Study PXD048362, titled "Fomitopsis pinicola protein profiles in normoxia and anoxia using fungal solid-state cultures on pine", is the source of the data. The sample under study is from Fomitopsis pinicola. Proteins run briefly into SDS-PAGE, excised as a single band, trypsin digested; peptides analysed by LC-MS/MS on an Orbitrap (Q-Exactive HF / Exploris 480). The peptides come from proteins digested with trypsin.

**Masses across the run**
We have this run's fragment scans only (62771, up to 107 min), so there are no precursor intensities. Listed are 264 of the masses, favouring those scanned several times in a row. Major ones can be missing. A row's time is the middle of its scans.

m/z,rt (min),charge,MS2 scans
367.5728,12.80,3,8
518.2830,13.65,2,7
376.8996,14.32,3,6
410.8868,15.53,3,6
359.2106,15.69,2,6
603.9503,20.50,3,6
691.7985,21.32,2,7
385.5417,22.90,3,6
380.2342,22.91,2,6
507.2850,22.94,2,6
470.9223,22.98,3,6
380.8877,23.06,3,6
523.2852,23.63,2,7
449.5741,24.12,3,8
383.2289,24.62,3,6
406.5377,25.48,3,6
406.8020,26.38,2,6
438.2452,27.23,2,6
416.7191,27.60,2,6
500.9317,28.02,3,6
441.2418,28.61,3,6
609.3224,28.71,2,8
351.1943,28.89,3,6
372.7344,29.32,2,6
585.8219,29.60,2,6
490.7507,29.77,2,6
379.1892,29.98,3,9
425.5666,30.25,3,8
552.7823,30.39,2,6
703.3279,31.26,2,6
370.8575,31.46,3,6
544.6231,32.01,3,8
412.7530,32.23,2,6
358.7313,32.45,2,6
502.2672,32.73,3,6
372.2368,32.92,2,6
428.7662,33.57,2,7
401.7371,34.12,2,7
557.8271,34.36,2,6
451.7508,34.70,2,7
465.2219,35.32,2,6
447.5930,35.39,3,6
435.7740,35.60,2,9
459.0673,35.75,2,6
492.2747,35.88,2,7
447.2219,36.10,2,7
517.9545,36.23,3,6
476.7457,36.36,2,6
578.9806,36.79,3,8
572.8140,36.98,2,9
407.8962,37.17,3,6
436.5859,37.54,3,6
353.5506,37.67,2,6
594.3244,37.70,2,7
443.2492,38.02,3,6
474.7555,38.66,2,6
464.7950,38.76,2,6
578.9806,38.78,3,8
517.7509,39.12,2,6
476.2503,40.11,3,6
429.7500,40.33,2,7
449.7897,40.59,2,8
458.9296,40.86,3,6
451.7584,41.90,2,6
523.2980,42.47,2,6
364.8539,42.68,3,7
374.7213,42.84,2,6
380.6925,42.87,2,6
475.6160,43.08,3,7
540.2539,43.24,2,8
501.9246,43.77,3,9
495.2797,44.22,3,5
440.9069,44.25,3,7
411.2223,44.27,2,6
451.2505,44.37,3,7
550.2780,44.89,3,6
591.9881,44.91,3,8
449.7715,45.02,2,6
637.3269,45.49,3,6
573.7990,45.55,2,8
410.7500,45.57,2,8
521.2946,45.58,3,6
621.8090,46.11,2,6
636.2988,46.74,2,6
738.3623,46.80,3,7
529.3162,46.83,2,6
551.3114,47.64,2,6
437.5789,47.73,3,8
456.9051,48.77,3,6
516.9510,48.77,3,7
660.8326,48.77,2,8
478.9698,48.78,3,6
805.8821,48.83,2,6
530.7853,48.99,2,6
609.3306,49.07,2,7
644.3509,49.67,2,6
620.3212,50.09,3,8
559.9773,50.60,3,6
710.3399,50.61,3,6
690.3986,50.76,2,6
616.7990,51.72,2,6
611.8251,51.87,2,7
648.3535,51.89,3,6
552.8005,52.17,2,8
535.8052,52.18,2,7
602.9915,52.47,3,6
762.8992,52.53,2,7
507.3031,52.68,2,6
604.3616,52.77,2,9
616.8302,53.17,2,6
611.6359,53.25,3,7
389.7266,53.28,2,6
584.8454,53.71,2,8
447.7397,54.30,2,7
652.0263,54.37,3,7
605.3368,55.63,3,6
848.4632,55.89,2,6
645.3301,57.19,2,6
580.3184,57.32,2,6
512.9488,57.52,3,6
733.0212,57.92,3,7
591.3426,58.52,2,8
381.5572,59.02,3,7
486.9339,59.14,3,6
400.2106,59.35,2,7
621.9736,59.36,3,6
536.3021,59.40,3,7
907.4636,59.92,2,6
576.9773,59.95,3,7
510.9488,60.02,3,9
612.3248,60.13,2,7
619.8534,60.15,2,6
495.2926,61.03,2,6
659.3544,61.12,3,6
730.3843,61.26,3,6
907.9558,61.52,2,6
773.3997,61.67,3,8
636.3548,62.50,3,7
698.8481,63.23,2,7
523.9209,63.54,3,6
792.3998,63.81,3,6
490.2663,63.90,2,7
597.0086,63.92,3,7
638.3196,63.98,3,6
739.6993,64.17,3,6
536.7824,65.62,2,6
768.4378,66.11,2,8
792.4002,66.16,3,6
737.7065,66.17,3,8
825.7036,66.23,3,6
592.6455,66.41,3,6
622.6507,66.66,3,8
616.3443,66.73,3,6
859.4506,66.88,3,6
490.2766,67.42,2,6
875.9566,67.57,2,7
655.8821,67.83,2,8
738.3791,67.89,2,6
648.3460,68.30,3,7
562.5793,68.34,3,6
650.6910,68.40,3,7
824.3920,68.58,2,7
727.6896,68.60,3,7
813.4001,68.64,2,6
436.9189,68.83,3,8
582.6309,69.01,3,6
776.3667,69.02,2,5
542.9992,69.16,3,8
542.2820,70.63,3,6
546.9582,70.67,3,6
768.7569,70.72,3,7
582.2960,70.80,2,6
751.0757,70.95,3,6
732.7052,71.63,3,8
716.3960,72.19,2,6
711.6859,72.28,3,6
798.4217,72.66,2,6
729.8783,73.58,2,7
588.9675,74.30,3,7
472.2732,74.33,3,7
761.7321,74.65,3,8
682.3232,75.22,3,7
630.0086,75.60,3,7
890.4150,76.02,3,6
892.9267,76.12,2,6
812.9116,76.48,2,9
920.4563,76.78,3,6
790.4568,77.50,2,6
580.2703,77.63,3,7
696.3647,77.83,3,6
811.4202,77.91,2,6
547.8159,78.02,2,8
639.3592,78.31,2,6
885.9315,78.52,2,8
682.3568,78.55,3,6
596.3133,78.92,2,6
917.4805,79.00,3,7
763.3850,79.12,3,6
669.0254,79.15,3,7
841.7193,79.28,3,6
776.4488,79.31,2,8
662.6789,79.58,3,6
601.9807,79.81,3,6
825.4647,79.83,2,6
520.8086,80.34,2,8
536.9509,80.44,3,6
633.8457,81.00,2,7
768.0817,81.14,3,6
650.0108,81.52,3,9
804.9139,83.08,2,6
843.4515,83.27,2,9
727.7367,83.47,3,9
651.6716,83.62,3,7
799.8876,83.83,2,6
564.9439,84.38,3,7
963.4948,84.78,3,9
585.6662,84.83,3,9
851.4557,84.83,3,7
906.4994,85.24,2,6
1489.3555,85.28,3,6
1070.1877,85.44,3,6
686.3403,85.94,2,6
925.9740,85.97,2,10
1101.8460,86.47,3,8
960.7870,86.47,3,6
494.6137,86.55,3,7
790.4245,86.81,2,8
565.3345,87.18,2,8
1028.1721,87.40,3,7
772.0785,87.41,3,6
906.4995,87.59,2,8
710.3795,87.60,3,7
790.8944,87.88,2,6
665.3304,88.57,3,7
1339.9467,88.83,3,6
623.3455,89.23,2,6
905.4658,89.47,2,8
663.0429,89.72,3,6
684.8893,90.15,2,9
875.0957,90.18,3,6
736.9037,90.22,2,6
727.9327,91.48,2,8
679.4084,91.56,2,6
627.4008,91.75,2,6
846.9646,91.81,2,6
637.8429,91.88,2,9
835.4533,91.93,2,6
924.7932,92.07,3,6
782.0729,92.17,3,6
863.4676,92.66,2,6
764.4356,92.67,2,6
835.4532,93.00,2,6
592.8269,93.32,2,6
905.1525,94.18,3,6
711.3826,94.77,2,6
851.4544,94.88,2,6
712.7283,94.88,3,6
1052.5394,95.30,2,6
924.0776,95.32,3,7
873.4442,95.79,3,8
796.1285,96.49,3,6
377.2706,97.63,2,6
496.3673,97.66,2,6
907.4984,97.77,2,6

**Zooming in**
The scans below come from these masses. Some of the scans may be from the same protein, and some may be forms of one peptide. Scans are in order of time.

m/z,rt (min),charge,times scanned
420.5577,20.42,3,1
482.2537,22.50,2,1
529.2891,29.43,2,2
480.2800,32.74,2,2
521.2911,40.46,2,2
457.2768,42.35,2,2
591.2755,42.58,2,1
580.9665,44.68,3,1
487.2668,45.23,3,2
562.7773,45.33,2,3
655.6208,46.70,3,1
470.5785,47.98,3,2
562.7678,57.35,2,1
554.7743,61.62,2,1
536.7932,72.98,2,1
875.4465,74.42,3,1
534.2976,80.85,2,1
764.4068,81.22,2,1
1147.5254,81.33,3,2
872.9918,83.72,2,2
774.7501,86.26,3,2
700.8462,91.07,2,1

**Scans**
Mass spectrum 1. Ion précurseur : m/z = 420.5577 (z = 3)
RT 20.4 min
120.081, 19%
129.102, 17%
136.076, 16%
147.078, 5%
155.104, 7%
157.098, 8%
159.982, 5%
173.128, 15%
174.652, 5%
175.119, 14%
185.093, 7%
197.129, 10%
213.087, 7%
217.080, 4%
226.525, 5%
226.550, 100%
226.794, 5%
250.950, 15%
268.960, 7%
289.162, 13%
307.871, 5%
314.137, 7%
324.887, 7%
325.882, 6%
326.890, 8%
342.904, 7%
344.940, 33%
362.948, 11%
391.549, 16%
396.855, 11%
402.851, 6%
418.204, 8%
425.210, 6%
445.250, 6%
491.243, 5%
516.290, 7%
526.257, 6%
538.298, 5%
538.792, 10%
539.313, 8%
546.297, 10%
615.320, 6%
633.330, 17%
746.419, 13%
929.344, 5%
Candidate: SPDTLLSKENR
Reliability: confident, 99%
Lower-ranked matches: none close
Source protein: Translation initiation factor IF2/IF5 domain-containing protein (FOMPIDRAFT_1022555, S8FPQ8, Fomitopsis schrenkii)
Assigned peaks: 175.119 [y1] | 289.162 [y2] | 418.204 [y3] | 546.297 [y4] | 633.330 [y5] | 746.419 [y6] | 538.298 [y9 2+] | 391.549 [y10 3+] | 185.093 [b2] | 615.320 [y5-H2O] | 157.098 [a2]

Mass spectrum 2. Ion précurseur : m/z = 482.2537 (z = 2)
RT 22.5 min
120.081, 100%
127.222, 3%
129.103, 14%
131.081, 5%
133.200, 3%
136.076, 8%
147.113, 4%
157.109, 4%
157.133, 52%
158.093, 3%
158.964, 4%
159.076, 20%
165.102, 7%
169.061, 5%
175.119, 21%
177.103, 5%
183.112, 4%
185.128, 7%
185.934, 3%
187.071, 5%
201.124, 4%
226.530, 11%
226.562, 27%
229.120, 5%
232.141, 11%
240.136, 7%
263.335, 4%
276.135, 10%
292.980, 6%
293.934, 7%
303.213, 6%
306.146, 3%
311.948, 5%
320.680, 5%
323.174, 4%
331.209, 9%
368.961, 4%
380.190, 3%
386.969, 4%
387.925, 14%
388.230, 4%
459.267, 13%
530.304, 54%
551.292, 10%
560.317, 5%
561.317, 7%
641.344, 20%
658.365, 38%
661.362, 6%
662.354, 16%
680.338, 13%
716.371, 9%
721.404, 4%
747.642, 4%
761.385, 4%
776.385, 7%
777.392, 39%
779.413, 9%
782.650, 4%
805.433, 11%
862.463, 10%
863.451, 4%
Candidate: TGFQAQVGR
Reliability: confident, 99%
Lower-ranked matches: none close
Source protein: Translation initiation factor IF2/IF5 domain-containing protein (FOMPIDRAFT_1022555, S8FPQ8, Fomitopsis schrenkii)
Assigned peaks: 175.119 [y1] | 232.141 [y2] | 331.209 [y3] | 459.267 [y4] | 530.304 [y5] | 658.365 [y6] | 805.433 [y7] | 862.463 [y8] | 159.076 [b2] | 306.146 [b3] | 157.109 [y1-H2O] | 158.093 [y1-NH3] | 641.344 [y6-NH3] | 131.081 [a2] | 276.135 [int(FQ)] | 120.081 [immonium F]

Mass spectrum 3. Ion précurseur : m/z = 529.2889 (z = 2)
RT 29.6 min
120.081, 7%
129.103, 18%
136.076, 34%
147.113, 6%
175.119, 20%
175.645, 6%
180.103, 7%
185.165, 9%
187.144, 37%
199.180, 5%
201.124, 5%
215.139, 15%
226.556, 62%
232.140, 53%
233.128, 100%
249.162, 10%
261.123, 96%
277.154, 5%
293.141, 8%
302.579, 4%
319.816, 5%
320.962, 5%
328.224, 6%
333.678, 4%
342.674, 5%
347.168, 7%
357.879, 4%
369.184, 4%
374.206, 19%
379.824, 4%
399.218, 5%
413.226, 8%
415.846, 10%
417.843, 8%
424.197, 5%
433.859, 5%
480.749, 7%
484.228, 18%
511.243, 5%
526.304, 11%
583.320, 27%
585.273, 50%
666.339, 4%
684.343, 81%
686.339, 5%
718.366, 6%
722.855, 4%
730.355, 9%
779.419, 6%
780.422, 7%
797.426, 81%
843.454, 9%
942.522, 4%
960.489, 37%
Candidate: TILM[Oxidation]GPPGAGK
Reliability: probable, 90%
Lower-ranked matches: none close
Source protein: Adenylate kinase (ADK1, S8EQC0, Fomitopsis schrenkii)
Assigned peaks: 147.113 [y1] | 526.304 [y6] | 583.320 [y7] | 730.355 [y8] | 215.139 [b2] | 328.224 [b3] | 129.103 [y1-H2O] | 187.144 [a2]

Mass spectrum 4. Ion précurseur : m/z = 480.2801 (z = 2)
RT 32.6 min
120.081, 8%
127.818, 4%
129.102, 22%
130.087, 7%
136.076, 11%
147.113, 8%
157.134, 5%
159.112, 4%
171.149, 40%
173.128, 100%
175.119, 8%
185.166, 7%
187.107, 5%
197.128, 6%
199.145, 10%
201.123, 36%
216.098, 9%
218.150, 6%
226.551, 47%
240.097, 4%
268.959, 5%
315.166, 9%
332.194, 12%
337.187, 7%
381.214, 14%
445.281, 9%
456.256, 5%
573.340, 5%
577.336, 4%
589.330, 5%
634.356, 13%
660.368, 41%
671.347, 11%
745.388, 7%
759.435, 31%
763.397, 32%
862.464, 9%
Candidate: SLVSQLNAK
Reliability: confident, 99%
Lower-ranked matches: none close
Source protein: Adenylate kinase (ADK1, S8EQC0, Fomitopsis schrenkii)
Assigned peaks: 147.113 [y1] | 218.150 [y2] | 332.194 [y3] | 445.281 [y4] | 573.340 [y5] | 660.368 [y6] | 759.435 [y7] | 201.123 [b2] | 129.102 [y1-H2O] | 130.087 [y1-NH3] | 315.166 [y3-NH3] | 173.128 [a2] | 159.112 [int(VS-CO)] | 187.107 [int(VS)] | 216.098 [int(SQ)]
Probably co-isolated: VVEGPVFSK, charge 2, m/z 481.27; its peaks: 199.145 [b2] | 381.214 [y3] | 577.336 [y5] | 634.356 [y6] | 763.397 [y7] | 862.464 [y8]

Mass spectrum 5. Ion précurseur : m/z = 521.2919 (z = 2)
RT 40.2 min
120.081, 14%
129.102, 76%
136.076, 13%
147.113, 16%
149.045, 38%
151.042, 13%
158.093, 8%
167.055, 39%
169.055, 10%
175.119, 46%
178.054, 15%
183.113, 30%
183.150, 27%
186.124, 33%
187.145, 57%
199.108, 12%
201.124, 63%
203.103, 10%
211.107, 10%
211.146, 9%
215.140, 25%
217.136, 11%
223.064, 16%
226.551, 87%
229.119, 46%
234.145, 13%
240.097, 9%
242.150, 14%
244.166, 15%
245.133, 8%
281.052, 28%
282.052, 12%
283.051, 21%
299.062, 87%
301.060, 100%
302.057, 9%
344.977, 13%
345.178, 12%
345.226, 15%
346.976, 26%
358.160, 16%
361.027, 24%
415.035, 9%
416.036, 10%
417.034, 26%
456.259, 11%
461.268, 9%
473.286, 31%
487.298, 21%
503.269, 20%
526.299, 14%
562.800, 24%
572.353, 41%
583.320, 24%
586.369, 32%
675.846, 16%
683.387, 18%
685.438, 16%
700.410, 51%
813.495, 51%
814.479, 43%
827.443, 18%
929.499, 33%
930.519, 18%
Relative to scan 3, the neutral mass is about 15.99 Da lighter. Recurring here: that scan's b2, y1, y6 and y7.
Candidate: TILMGPPGAGK
Reliability: probable, 90%
Lower-ranked matches: none close
Source protein: Adenylate kinase (ADK1, S8EQC0, Fomitopsis schrenkii)
Assigned peaks: 147.113 [y1] | 526.299 [y6] | 583.320 [y7] | 827.443 [y9] | 215.140 [b2] | 129.102 [y1-H2O] | 186.124 [y2-H2O] | 187.145 [a2]
Probably co-isolated: EVIQVQGIR, charge 2, m/z 521.31; its peaks: 175.119 [y1] | 229.119 [b2] | 345.226 [y3] | 473.286 [y4] | 572.353 [y5] | 700.410 [y6] | 813.495 [y7]

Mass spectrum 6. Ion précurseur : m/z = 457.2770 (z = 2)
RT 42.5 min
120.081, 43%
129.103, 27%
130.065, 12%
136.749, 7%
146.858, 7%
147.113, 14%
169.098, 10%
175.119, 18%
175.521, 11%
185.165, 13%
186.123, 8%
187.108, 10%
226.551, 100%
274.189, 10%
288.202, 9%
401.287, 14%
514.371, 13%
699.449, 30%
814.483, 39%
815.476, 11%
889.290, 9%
Candidate: VDGQILLR
Reliability: confident, 99%
Lower-ranked matches: none close
Source protein: Carboxylic ester hydrolase (FOMPIDRAFT_1156199, S8EJQ6, Fomitopsis schrenkii)
Assigned peaks: 175.119 [y1] | 288.202 [y2] | 401.287 [y3] | 514.371 [y4] | 699.449 [y6] | 814.483 [y7] | 187.108 [a2]

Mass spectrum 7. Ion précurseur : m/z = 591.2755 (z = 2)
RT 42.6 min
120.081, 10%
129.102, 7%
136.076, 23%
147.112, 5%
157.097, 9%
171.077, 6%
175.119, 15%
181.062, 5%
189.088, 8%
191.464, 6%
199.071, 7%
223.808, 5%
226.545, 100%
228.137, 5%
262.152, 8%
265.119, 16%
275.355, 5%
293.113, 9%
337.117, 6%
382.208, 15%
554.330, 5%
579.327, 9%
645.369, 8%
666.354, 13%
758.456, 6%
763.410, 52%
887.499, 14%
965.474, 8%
Candidate: ESSDPSGFLSR
Reliability: confident, 99%
Lower-ranked matches: none close
Source protein: MFS DHA1 protein (FOMPIDRAFT_160245, S8EHQ2, Fomitopsis schrenkii)
Assigned peaks: 175.119 [y1] | 262.152 [y2] | 579.327 [y5] | 666.354 [y6] | 763.410 [y7] | 382.208 [y7 2+] | 965.474 [y9] | 199.071 [b2-H2O] | 189.088 [a2] | 120.081 [immonium F]

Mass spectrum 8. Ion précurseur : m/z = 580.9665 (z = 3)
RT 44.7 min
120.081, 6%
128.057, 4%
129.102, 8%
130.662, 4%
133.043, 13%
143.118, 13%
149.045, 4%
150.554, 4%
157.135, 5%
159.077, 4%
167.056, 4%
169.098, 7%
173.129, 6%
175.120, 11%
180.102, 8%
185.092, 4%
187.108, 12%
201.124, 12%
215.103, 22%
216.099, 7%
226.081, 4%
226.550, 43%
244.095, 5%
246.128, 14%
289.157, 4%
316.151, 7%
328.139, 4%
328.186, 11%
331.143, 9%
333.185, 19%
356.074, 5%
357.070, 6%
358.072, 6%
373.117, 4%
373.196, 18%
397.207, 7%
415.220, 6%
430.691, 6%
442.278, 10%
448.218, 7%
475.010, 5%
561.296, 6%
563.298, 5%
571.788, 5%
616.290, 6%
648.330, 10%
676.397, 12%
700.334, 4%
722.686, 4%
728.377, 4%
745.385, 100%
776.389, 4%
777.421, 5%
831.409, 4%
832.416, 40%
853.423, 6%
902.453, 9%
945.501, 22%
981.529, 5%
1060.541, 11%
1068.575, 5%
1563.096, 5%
Candidate: AVC[Carbamidomethyl]IASASGFTPHPVAR
Reliability: probable, 90%
Lower-ranked matches: none close
Source protein: Glycosyltransferase family 8 protein (FOMPIDRAFT_140739, S8FG31, Fomitopsis schrenkii)
Assigned peaks: 175.120 [y1] | 442.278 [y4] | 676.397 [y6] | 777.421 [y7] | 981.529 [y9] | 1068.575 [y10] | 331.143 [b3] | 561.296 [y11-H2O 2+] | 143.118 [a2] | 120.081 [immonium F] | 133.043 [immonium C(cam)]
Probably co-isolated: VDLSPSLDGTR, charge 2, m/z 580.30; its peaks: 215.103 [b2] | 328.186 [b3] | 415.220 [b4] | 448.218 [y4] | 648.330 [y6] | 745.385 [y7] | 832.416 [y8] | 945.501 [y9]

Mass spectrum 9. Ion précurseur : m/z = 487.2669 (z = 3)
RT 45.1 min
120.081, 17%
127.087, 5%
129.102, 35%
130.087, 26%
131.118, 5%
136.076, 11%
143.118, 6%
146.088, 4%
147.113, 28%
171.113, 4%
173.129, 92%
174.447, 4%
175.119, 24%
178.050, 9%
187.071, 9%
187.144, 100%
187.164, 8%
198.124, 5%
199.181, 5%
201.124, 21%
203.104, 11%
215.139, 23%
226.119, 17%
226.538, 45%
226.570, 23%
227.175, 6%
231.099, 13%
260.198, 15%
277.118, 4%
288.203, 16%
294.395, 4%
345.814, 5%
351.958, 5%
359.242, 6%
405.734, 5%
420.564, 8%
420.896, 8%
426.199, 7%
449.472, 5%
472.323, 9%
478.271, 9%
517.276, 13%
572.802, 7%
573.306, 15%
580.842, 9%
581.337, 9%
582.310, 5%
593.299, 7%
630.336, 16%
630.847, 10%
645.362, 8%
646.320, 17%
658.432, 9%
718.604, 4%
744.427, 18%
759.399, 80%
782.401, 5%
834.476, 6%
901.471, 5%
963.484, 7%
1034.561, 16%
Candidate: TVPQAEKLDSMLK
Reliability: probable, 90%
Lower-ranked matches: none close
Source protein: Adenylate kinase (ADK1, S8EQC0, Fomitopsis schrenkii)
Assigned peaks: 147.113 [y1] | 260.198 [y2] | 478.271 [y4] | 593.299 [y5] | 834.476 [y7] | 1034.561 [y9] | 630.336 [y11 2+] | 420.564 [y11 3+] | 201.124 [b2] | 129.102 [y1-H2O] | 130.087 [y1-NH3] | 572.802 [y10-H2O 2+] | 573.306 [y10-NH3 2+] | 173.129 [a2] | 426.199 [int(PQAE)] | 420.896 [y11 3+ 13C]

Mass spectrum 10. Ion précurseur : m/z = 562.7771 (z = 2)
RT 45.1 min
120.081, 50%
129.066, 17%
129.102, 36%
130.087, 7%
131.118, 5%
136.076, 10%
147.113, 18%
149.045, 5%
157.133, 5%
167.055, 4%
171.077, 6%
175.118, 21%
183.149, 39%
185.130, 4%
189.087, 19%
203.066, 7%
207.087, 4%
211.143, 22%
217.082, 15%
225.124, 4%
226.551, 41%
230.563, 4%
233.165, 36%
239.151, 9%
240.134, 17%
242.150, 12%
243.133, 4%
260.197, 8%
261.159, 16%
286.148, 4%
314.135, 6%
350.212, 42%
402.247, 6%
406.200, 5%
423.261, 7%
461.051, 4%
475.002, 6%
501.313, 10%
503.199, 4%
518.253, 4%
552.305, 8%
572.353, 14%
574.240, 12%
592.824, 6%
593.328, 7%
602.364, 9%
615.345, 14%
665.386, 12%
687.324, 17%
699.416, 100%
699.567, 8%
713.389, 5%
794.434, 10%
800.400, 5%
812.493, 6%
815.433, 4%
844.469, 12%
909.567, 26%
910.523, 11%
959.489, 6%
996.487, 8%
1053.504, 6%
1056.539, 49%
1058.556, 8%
Candidate: AGSDELEYLK
Reliability: probable, 90%
Lower-ranked matches: none close
Source protein: Adenylate kinase (ADK1, S8EQC0, Fomitopsis schrenkii)
Assigned peaks: 147.113 [y1] | 260.197 [y2] | 423.261 [y3] | 552.305 [y4] | 665.386 [y5] | 794.434 [y6] | 996.487 [y8] | 1053.504 [y9] | 129.066 [b2] | 129.102 [y1-H2O] | 130.087 [y1-NH3] | 518.253 [y9-H2O 2+] | 136.076 [immonium Y]
Probably co-isolated: SEPLPTGGVLR, charge 2, m/z 563.32; its peaks: 175.118 [y1] | 217.082 [b2] | 314.135 [b3] | 501.313 [y5] | 602.364 [y6] | 699.416 [y7]

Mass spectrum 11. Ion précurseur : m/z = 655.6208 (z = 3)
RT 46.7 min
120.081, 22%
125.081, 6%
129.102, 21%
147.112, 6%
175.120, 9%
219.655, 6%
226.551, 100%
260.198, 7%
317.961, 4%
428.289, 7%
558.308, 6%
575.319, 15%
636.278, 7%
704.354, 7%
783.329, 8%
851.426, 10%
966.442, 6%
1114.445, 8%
Candidate: NSHESVEESDFESAIER
Reliability: probable, 90%
Lower-ranked matches: none close
Source protein: AAA+ ATPase domain-containing protein (FOMPIDRAFT_1022122, S8EIB8, Fomitopsis schrenkii)
Assigned peaks: 175.120 [y1] | 575.319 [y5] | 704.354 [y6] | 851.426 [y7] | 966.442 [y8] | 783.329 [b7] | 1114.445 [b10] | 636.278 [b6-H2O] | 120.081 [immonium F]

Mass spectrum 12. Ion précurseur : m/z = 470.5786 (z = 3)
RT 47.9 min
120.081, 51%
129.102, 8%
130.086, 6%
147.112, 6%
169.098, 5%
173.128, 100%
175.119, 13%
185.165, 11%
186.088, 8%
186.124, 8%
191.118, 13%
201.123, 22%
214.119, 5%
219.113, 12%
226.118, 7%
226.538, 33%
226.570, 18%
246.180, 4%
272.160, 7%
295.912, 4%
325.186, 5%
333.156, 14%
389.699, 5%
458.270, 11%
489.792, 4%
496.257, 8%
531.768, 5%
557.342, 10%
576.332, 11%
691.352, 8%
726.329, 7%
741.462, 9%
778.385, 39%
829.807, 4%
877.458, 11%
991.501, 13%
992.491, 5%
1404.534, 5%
Candidate: SIFANVSDIC[Carbamidomethyl]KR
Reliability: confident, 99%
Lower-ranked matches: none close
Source protein: Translation initiation factor IF2/IF5 domain-containing protein (FOMPIDRAFT_1022555, S8FPQ8, Fomitopsis schrenkii)
Assigned peaks: 175.119 [y1] | 576.332 [y4] | 691.352 [y5] | 778.385 [y6] | 389.699 [y6 2+] | 877.458 [y7] | 991.501 [y8] | 496.257 [y8 2+] | 531.768 [y9 2+] | 201.123 [b2] | 173.128 [a2] | 186.088 [int(AN)] | 186.124 [int(NV-CO)] | 191.118 [int(FA-CO)] | 214.119 [int(NV)] | 219.113 [int(FA)] | 333.156 [int(FAN)] | 120.081 [immonium F]

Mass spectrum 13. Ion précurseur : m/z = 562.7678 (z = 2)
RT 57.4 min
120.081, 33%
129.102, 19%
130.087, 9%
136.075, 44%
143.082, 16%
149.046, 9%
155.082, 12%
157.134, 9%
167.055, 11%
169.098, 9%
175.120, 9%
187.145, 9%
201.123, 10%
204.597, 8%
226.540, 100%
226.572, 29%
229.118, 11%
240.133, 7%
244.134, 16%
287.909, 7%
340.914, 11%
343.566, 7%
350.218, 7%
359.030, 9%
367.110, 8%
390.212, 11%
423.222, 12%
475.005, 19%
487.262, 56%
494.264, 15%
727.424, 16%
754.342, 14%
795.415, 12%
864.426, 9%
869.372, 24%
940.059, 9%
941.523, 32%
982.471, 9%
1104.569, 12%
Candidate: AALDMEAFEK
Reliability: confident, 99%
Lower-ranked matches: none close
Source protein: Translation initiation factor IF2/IF5 domain-containing protein (FOMPIDRAFT_1022555, S8FPQ8, Fomitopsis schrenkii)
Assigned peaks: 423.222 [y3] | 494.264 [y4] | 754.342 [y6] | 869.372 [y7] | 982.471 [y8] | 143.082 [b2] | 129.102 [y1-H2O] | 130.087 [y1-NH3] | 120.081 [immonium F]

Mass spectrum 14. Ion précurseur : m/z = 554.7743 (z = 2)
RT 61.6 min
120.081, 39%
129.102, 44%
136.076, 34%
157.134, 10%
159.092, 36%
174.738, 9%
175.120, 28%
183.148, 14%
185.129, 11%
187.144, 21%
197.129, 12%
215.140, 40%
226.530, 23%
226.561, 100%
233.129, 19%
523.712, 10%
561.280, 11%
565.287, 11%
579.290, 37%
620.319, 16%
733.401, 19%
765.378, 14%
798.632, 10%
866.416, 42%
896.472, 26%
Candidate: EITWQEFR
Reliability: probable, 90%
Lower-ranked matches: none close
Source protein: AAA+ ATPase domain-containing protein (FOMPIDRAFT_1022122, S8EIB8, Fomitopsis schrenkii)
Assigned peaks: 175.120 [y1] | 579.290 [y4] | 765.378 [y5] | 866.416 [y6] | 561.280 [y4-H2O] | 215.140 [a2] | 120.081 [immonium F] | 159.092 [immonium W]

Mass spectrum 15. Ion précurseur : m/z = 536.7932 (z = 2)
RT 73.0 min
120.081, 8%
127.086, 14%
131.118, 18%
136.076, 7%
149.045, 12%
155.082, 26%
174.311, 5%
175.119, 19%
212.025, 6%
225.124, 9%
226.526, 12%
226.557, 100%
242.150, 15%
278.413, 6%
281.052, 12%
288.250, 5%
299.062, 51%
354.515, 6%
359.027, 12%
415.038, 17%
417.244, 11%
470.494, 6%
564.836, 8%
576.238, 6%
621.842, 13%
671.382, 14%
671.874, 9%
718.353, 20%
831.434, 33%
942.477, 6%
Candidate: LQLWDLER
Reliability: probable, 95%
Lower-ranked matches: none close
Source protein: Glycosyltransferase family 8 protein (FOMPIDRAFT_140739, S8FG31, Fomitopsis schrenkii)
Assigned peaks: 175.119 [y1] | 417.244 [y3] | 718.353 [y5] | 831.434 [y6] | 242.150 [b2] | 942.477 [y7-NH3] | 225.124 [b2-NH3]

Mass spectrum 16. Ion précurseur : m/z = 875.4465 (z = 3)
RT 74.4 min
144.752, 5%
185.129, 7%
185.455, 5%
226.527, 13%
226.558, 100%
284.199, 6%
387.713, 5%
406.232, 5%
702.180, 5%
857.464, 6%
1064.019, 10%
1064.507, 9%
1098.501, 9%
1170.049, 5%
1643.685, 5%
Candidate: LAVLTPGFSGADIANVC[Carbamidomethyl]NEGALHAAR
Reliability: possible, 60%
Lower-ranked matches: anything else, possible, 40%
Source protein: AAA+ ATPase domain-containing protein (FOMPIDRAFT_1022122, S8EIB8, Fomitopsis schrenkii), if the peptide is right
Assigned peaks: 1098.501 [y10] | 1064.019 [y21 2+] | 185.129 [b2] | 284.199 [b3]

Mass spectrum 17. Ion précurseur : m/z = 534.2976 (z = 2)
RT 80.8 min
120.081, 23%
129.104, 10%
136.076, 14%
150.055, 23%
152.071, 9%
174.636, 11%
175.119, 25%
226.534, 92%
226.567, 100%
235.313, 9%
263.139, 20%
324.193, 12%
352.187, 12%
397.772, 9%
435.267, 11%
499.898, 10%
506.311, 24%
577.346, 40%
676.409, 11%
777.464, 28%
Candidate: no peptide assigned

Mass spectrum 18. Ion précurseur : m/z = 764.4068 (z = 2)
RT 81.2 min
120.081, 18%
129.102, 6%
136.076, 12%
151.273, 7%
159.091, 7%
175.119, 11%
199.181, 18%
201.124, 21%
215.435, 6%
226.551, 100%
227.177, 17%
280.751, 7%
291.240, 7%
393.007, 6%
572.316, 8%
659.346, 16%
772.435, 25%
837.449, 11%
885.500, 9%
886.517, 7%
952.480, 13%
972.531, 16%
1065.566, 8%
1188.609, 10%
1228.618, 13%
Candidate: SLVYLDADTLVYR
Reliability: confident, 99%
Lower-ranked matches: none close
Source protein: Glycosyltransferase family 8 protein (FOMPIDRAFT_140739, S8FG31, Fomitopsis schrenkii)
Assigned peaks: 175.119 [y1] | 837.449 [y7] | 952.480 [y8] | 1065.566 [y9] | 1228.618 [y10] | 201.124 [b2] | 136.076 [immonium Y]

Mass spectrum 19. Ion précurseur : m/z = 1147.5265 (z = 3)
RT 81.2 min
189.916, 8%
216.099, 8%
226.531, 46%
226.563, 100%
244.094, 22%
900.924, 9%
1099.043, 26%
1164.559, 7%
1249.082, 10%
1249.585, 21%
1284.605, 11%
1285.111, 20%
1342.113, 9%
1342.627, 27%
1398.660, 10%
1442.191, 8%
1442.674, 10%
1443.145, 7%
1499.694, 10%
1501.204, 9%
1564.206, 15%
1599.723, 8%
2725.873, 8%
Candidate: NEAGADSLDAGNEPWLNSDRDYTYQELLQR
Reliability: probable, 90%
Lower-ranked matches: none close
Source protein: Translation initiation factor IF2/IF5 domain-containing protein (FOMPIDRAFT_1022555, S8FPQ8, Fomitopsis schrenkii)
Assigned peaks: 900.924 [y14 2+] | 1099.043 [y17 2+] | 1249.082 [y20 2+] | 1284.605 [y21 2+] | 1342.113 [y22 2+] | 1398.660 [y23 2+] | 1442.191 [y24 2+] | 1499.694 [y25 2+] | 244.094 [b2] | 216.099 [a2] | 1249.585 [y20 2+ 13C] | 1285.111 [y21 2+ 13C]

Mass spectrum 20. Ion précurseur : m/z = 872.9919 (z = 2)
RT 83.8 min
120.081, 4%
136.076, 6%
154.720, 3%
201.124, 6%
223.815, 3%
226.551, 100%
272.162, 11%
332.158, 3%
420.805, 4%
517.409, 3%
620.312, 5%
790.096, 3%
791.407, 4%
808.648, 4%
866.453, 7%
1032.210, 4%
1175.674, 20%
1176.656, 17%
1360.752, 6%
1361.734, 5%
Candidate: SLALGQPVIFVAPNYR
Reliability: probable, 90%
Lower-ranked matches: none close
Source protein: Carboxylic ester hydrolase (FOMPIDRAFT_1156199, S8EJQ6, Fomitopsis schrenkii)
Assigned peaks: 620.312 [y5] | 866.453 [y7] | 1175.674 [y10] | 1360.752 [y12] | 201.124 [b2] | 272.162 [b3] | 120.081 [immonium F] | 136.076 [immonium Y]

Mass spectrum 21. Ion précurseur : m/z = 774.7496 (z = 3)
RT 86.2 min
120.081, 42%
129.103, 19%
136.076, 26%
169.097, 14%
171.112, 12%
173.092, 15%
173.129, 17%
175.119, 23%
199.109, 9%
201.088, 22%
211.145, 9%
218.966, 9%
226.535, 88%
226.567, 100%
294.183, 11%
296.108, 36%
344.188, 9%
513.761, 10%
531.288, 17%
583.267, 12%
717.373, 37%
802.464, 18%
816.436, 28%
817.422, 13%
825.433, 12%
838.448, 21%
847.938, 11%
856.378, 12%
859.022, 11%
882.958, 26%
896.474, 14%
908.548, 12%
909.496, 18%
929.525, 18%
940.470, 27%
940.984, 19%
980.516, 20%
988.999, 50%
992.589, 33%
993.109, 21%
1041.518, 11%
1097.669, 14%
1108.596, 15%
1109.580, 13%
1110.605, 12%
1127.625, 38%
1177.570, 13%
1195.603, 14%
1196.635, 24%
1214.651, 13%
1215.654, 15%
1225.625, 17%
Candidate: GLWRPIDAAQSPTLVWENLR
Reliability: confident, 99%
Lower-ranked matches: none close
Source protein: Adenylate kinase (ADK1, S8EQC0, Fomitopsis schrenkii)
Assigned peaks: 175.119 [y1] | 531.288 [y4] | 717.373 [y5] | 816.436 [y6] | 929.525 [y7] | 1127.625 [y9] | 1214.651 [y10] | 171.112 [b2] | 838.448 [b7] | 909.496 [b8] | 980.516 [b9] | 1108.596 [b10] | 1195.603 [b11] | 896.474 [b16 2+] | 1110.605 [y9-NH3] | 1196.635 [y10-H2O] | 847.938 [y15-H2O 2+] | 1215.654 [y10 13C]

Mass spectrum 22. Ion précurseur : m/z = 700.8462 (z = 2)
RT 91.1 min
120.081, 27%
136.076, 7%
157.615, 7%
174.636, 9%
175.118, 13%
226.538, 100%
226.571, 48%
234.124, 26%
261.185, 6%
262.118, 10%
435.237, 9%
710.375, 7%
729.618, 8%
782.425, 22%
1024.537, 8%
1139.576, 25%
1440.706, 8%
Candidate: NFDELFSLPYR
Reliability: confident, 99%
Lower-ranked matches: none close
Source protein: Glycosyltransferase family 8 protein (FOMPIDRAFT_140739, S8FG31, Fomitopsis schrenkii)
Assigned peaks: 175.118 [y1] | 435.237 [y3] | 782.425 [y6] | 1024.537 [y8] | 1139.576 [y9] | 262.118 [b2] | 234.124 [a2] | 120.081 [immonium F] | 136.076 [immonium Y]

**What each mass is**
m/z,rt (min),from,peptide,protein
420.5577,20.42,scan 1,SPDTLLSKENR,Translation initiation factor IF2/IF5 domain-containing protein (S8FPQ8)
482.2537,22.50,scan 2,TGFQAQVGR,Translation initiation factor IF2/IF5 domain-containing protein (S8FPQ8)
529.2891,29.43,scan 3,TILM[Oxidation]GPPGAGK,ADK1
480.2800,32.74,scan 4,SLVSQLNAK,ADK1
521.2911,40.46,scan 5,TILMGPPGAGK,ADK1
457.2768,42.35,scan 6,VDGQILLR,Carboxylic ester hydrolase (S8EJQ6)
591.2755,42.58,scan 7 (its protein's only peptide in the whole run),ESSDPSGFLSR,MFS DHA1 protein (S8EHQ2) (rests on one peptide)
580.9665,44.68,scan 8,AVC[Carbamidomethyl]IASASGFTPHPVAR,Glycosyltransferase family 8 protein (S8FG31)
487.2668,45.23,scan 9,TVPQAEKLDSMLK,ADK1
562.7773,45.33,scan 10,AGSDELEYLK,ADK1
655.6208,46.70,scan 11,NSHESVEESDFESAIER,AAA+ ATPase domain-containing protein (S8EIB8)
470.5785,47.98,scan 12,SIFANVSDIC[Carbamidomethyl]KR,Translation initiation factor IF2/IF5 domain-containing protein (S8FPQ8)
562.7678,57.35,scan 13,AALDMEAFEK,Translation initiation factor IF2/IF5 domain-containing protein (S8FPQ8)
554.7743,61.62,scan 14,EITWQEFR,AAA+ ATPase domain-containing protein (S8EIB8)
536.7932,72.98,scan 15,LQLWDLER,Glycosyltransferase family 8 protein (S8FG31)
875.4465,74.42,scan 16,LAVLTPGFSGADIANVC[Carbamidomethyl]NEGALHAAR (uncertain),"AAA+ ATPase domain-containing protein (S8EIB8), if the peptide is right"
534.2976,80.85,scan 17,not assigned,-
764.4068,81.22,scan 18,SLVYLDADTLVYR,Glycosyltransferase family 8 protein (S8FG31)
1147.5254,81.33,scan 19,NEAGADSLDAGNEPWLNSDRDYTYQELLQR,Translation initiation factor IF2/IF5 domain-containing protein (S8FPQ8)
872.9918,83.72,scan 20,SLALGQPVIFVAPNYR,Carboxylic ester hydrolase (S8EJQ6)
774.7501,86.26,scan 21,GLWRPIDAAQSPTLVWENLR,ADK1
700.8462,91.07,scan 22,NFDELFSLPYR,Glycosyltransferase family 8 protein (S8FG31)

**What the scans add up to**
- Scans 1, 2, 12, 13 and 19: 5 peptides of Translation initiation factor IF2/IF5 domain-containing protein (FOMPIDRAFT_1022555, S8FPQ8, Fomitopsis schrenkii). These scans cover residues 140-149, 185-214, 249-260, 318-328 and 348-356 of its 363 residues.
- Scans 3, 4, 5, 9, 10 and 21: 5 peptides of Adenylate kinase (ADK1, S8EQC0, Fomitopsis schrenkii). These scans cover residues 2-20, 43-53, 130-142 and 231-250 of its 260 residues.
- Scans 6 and 20: 2 peptides of Carboxylic ester hydrolase (FOMPIDRAFT_1156199, S8EJQ6, Fomitopsis schrenkii). These scans cover residues 162-177 and 324-331 of its 556 residues.
- Scans 8, 15, 18 and 22: 4 peptides of Glycosyltransferase family 8 protein (FOMPIDRAFT_140739, S8FG31, Fomitopsis schrenkii). These scans cover residues 129-145, 164-171 and 176-199 of its 359 residues.
- Scans 11 and 14: 2 peptides of AAA+ ATPase domain-containing protein (FOMPIDRAFT_1022122, S8EIB8, Fomitopsis schrenkii). These scans cover residues 158-165 and 531-547 of its 797 residues. Scan 16 may belong here too.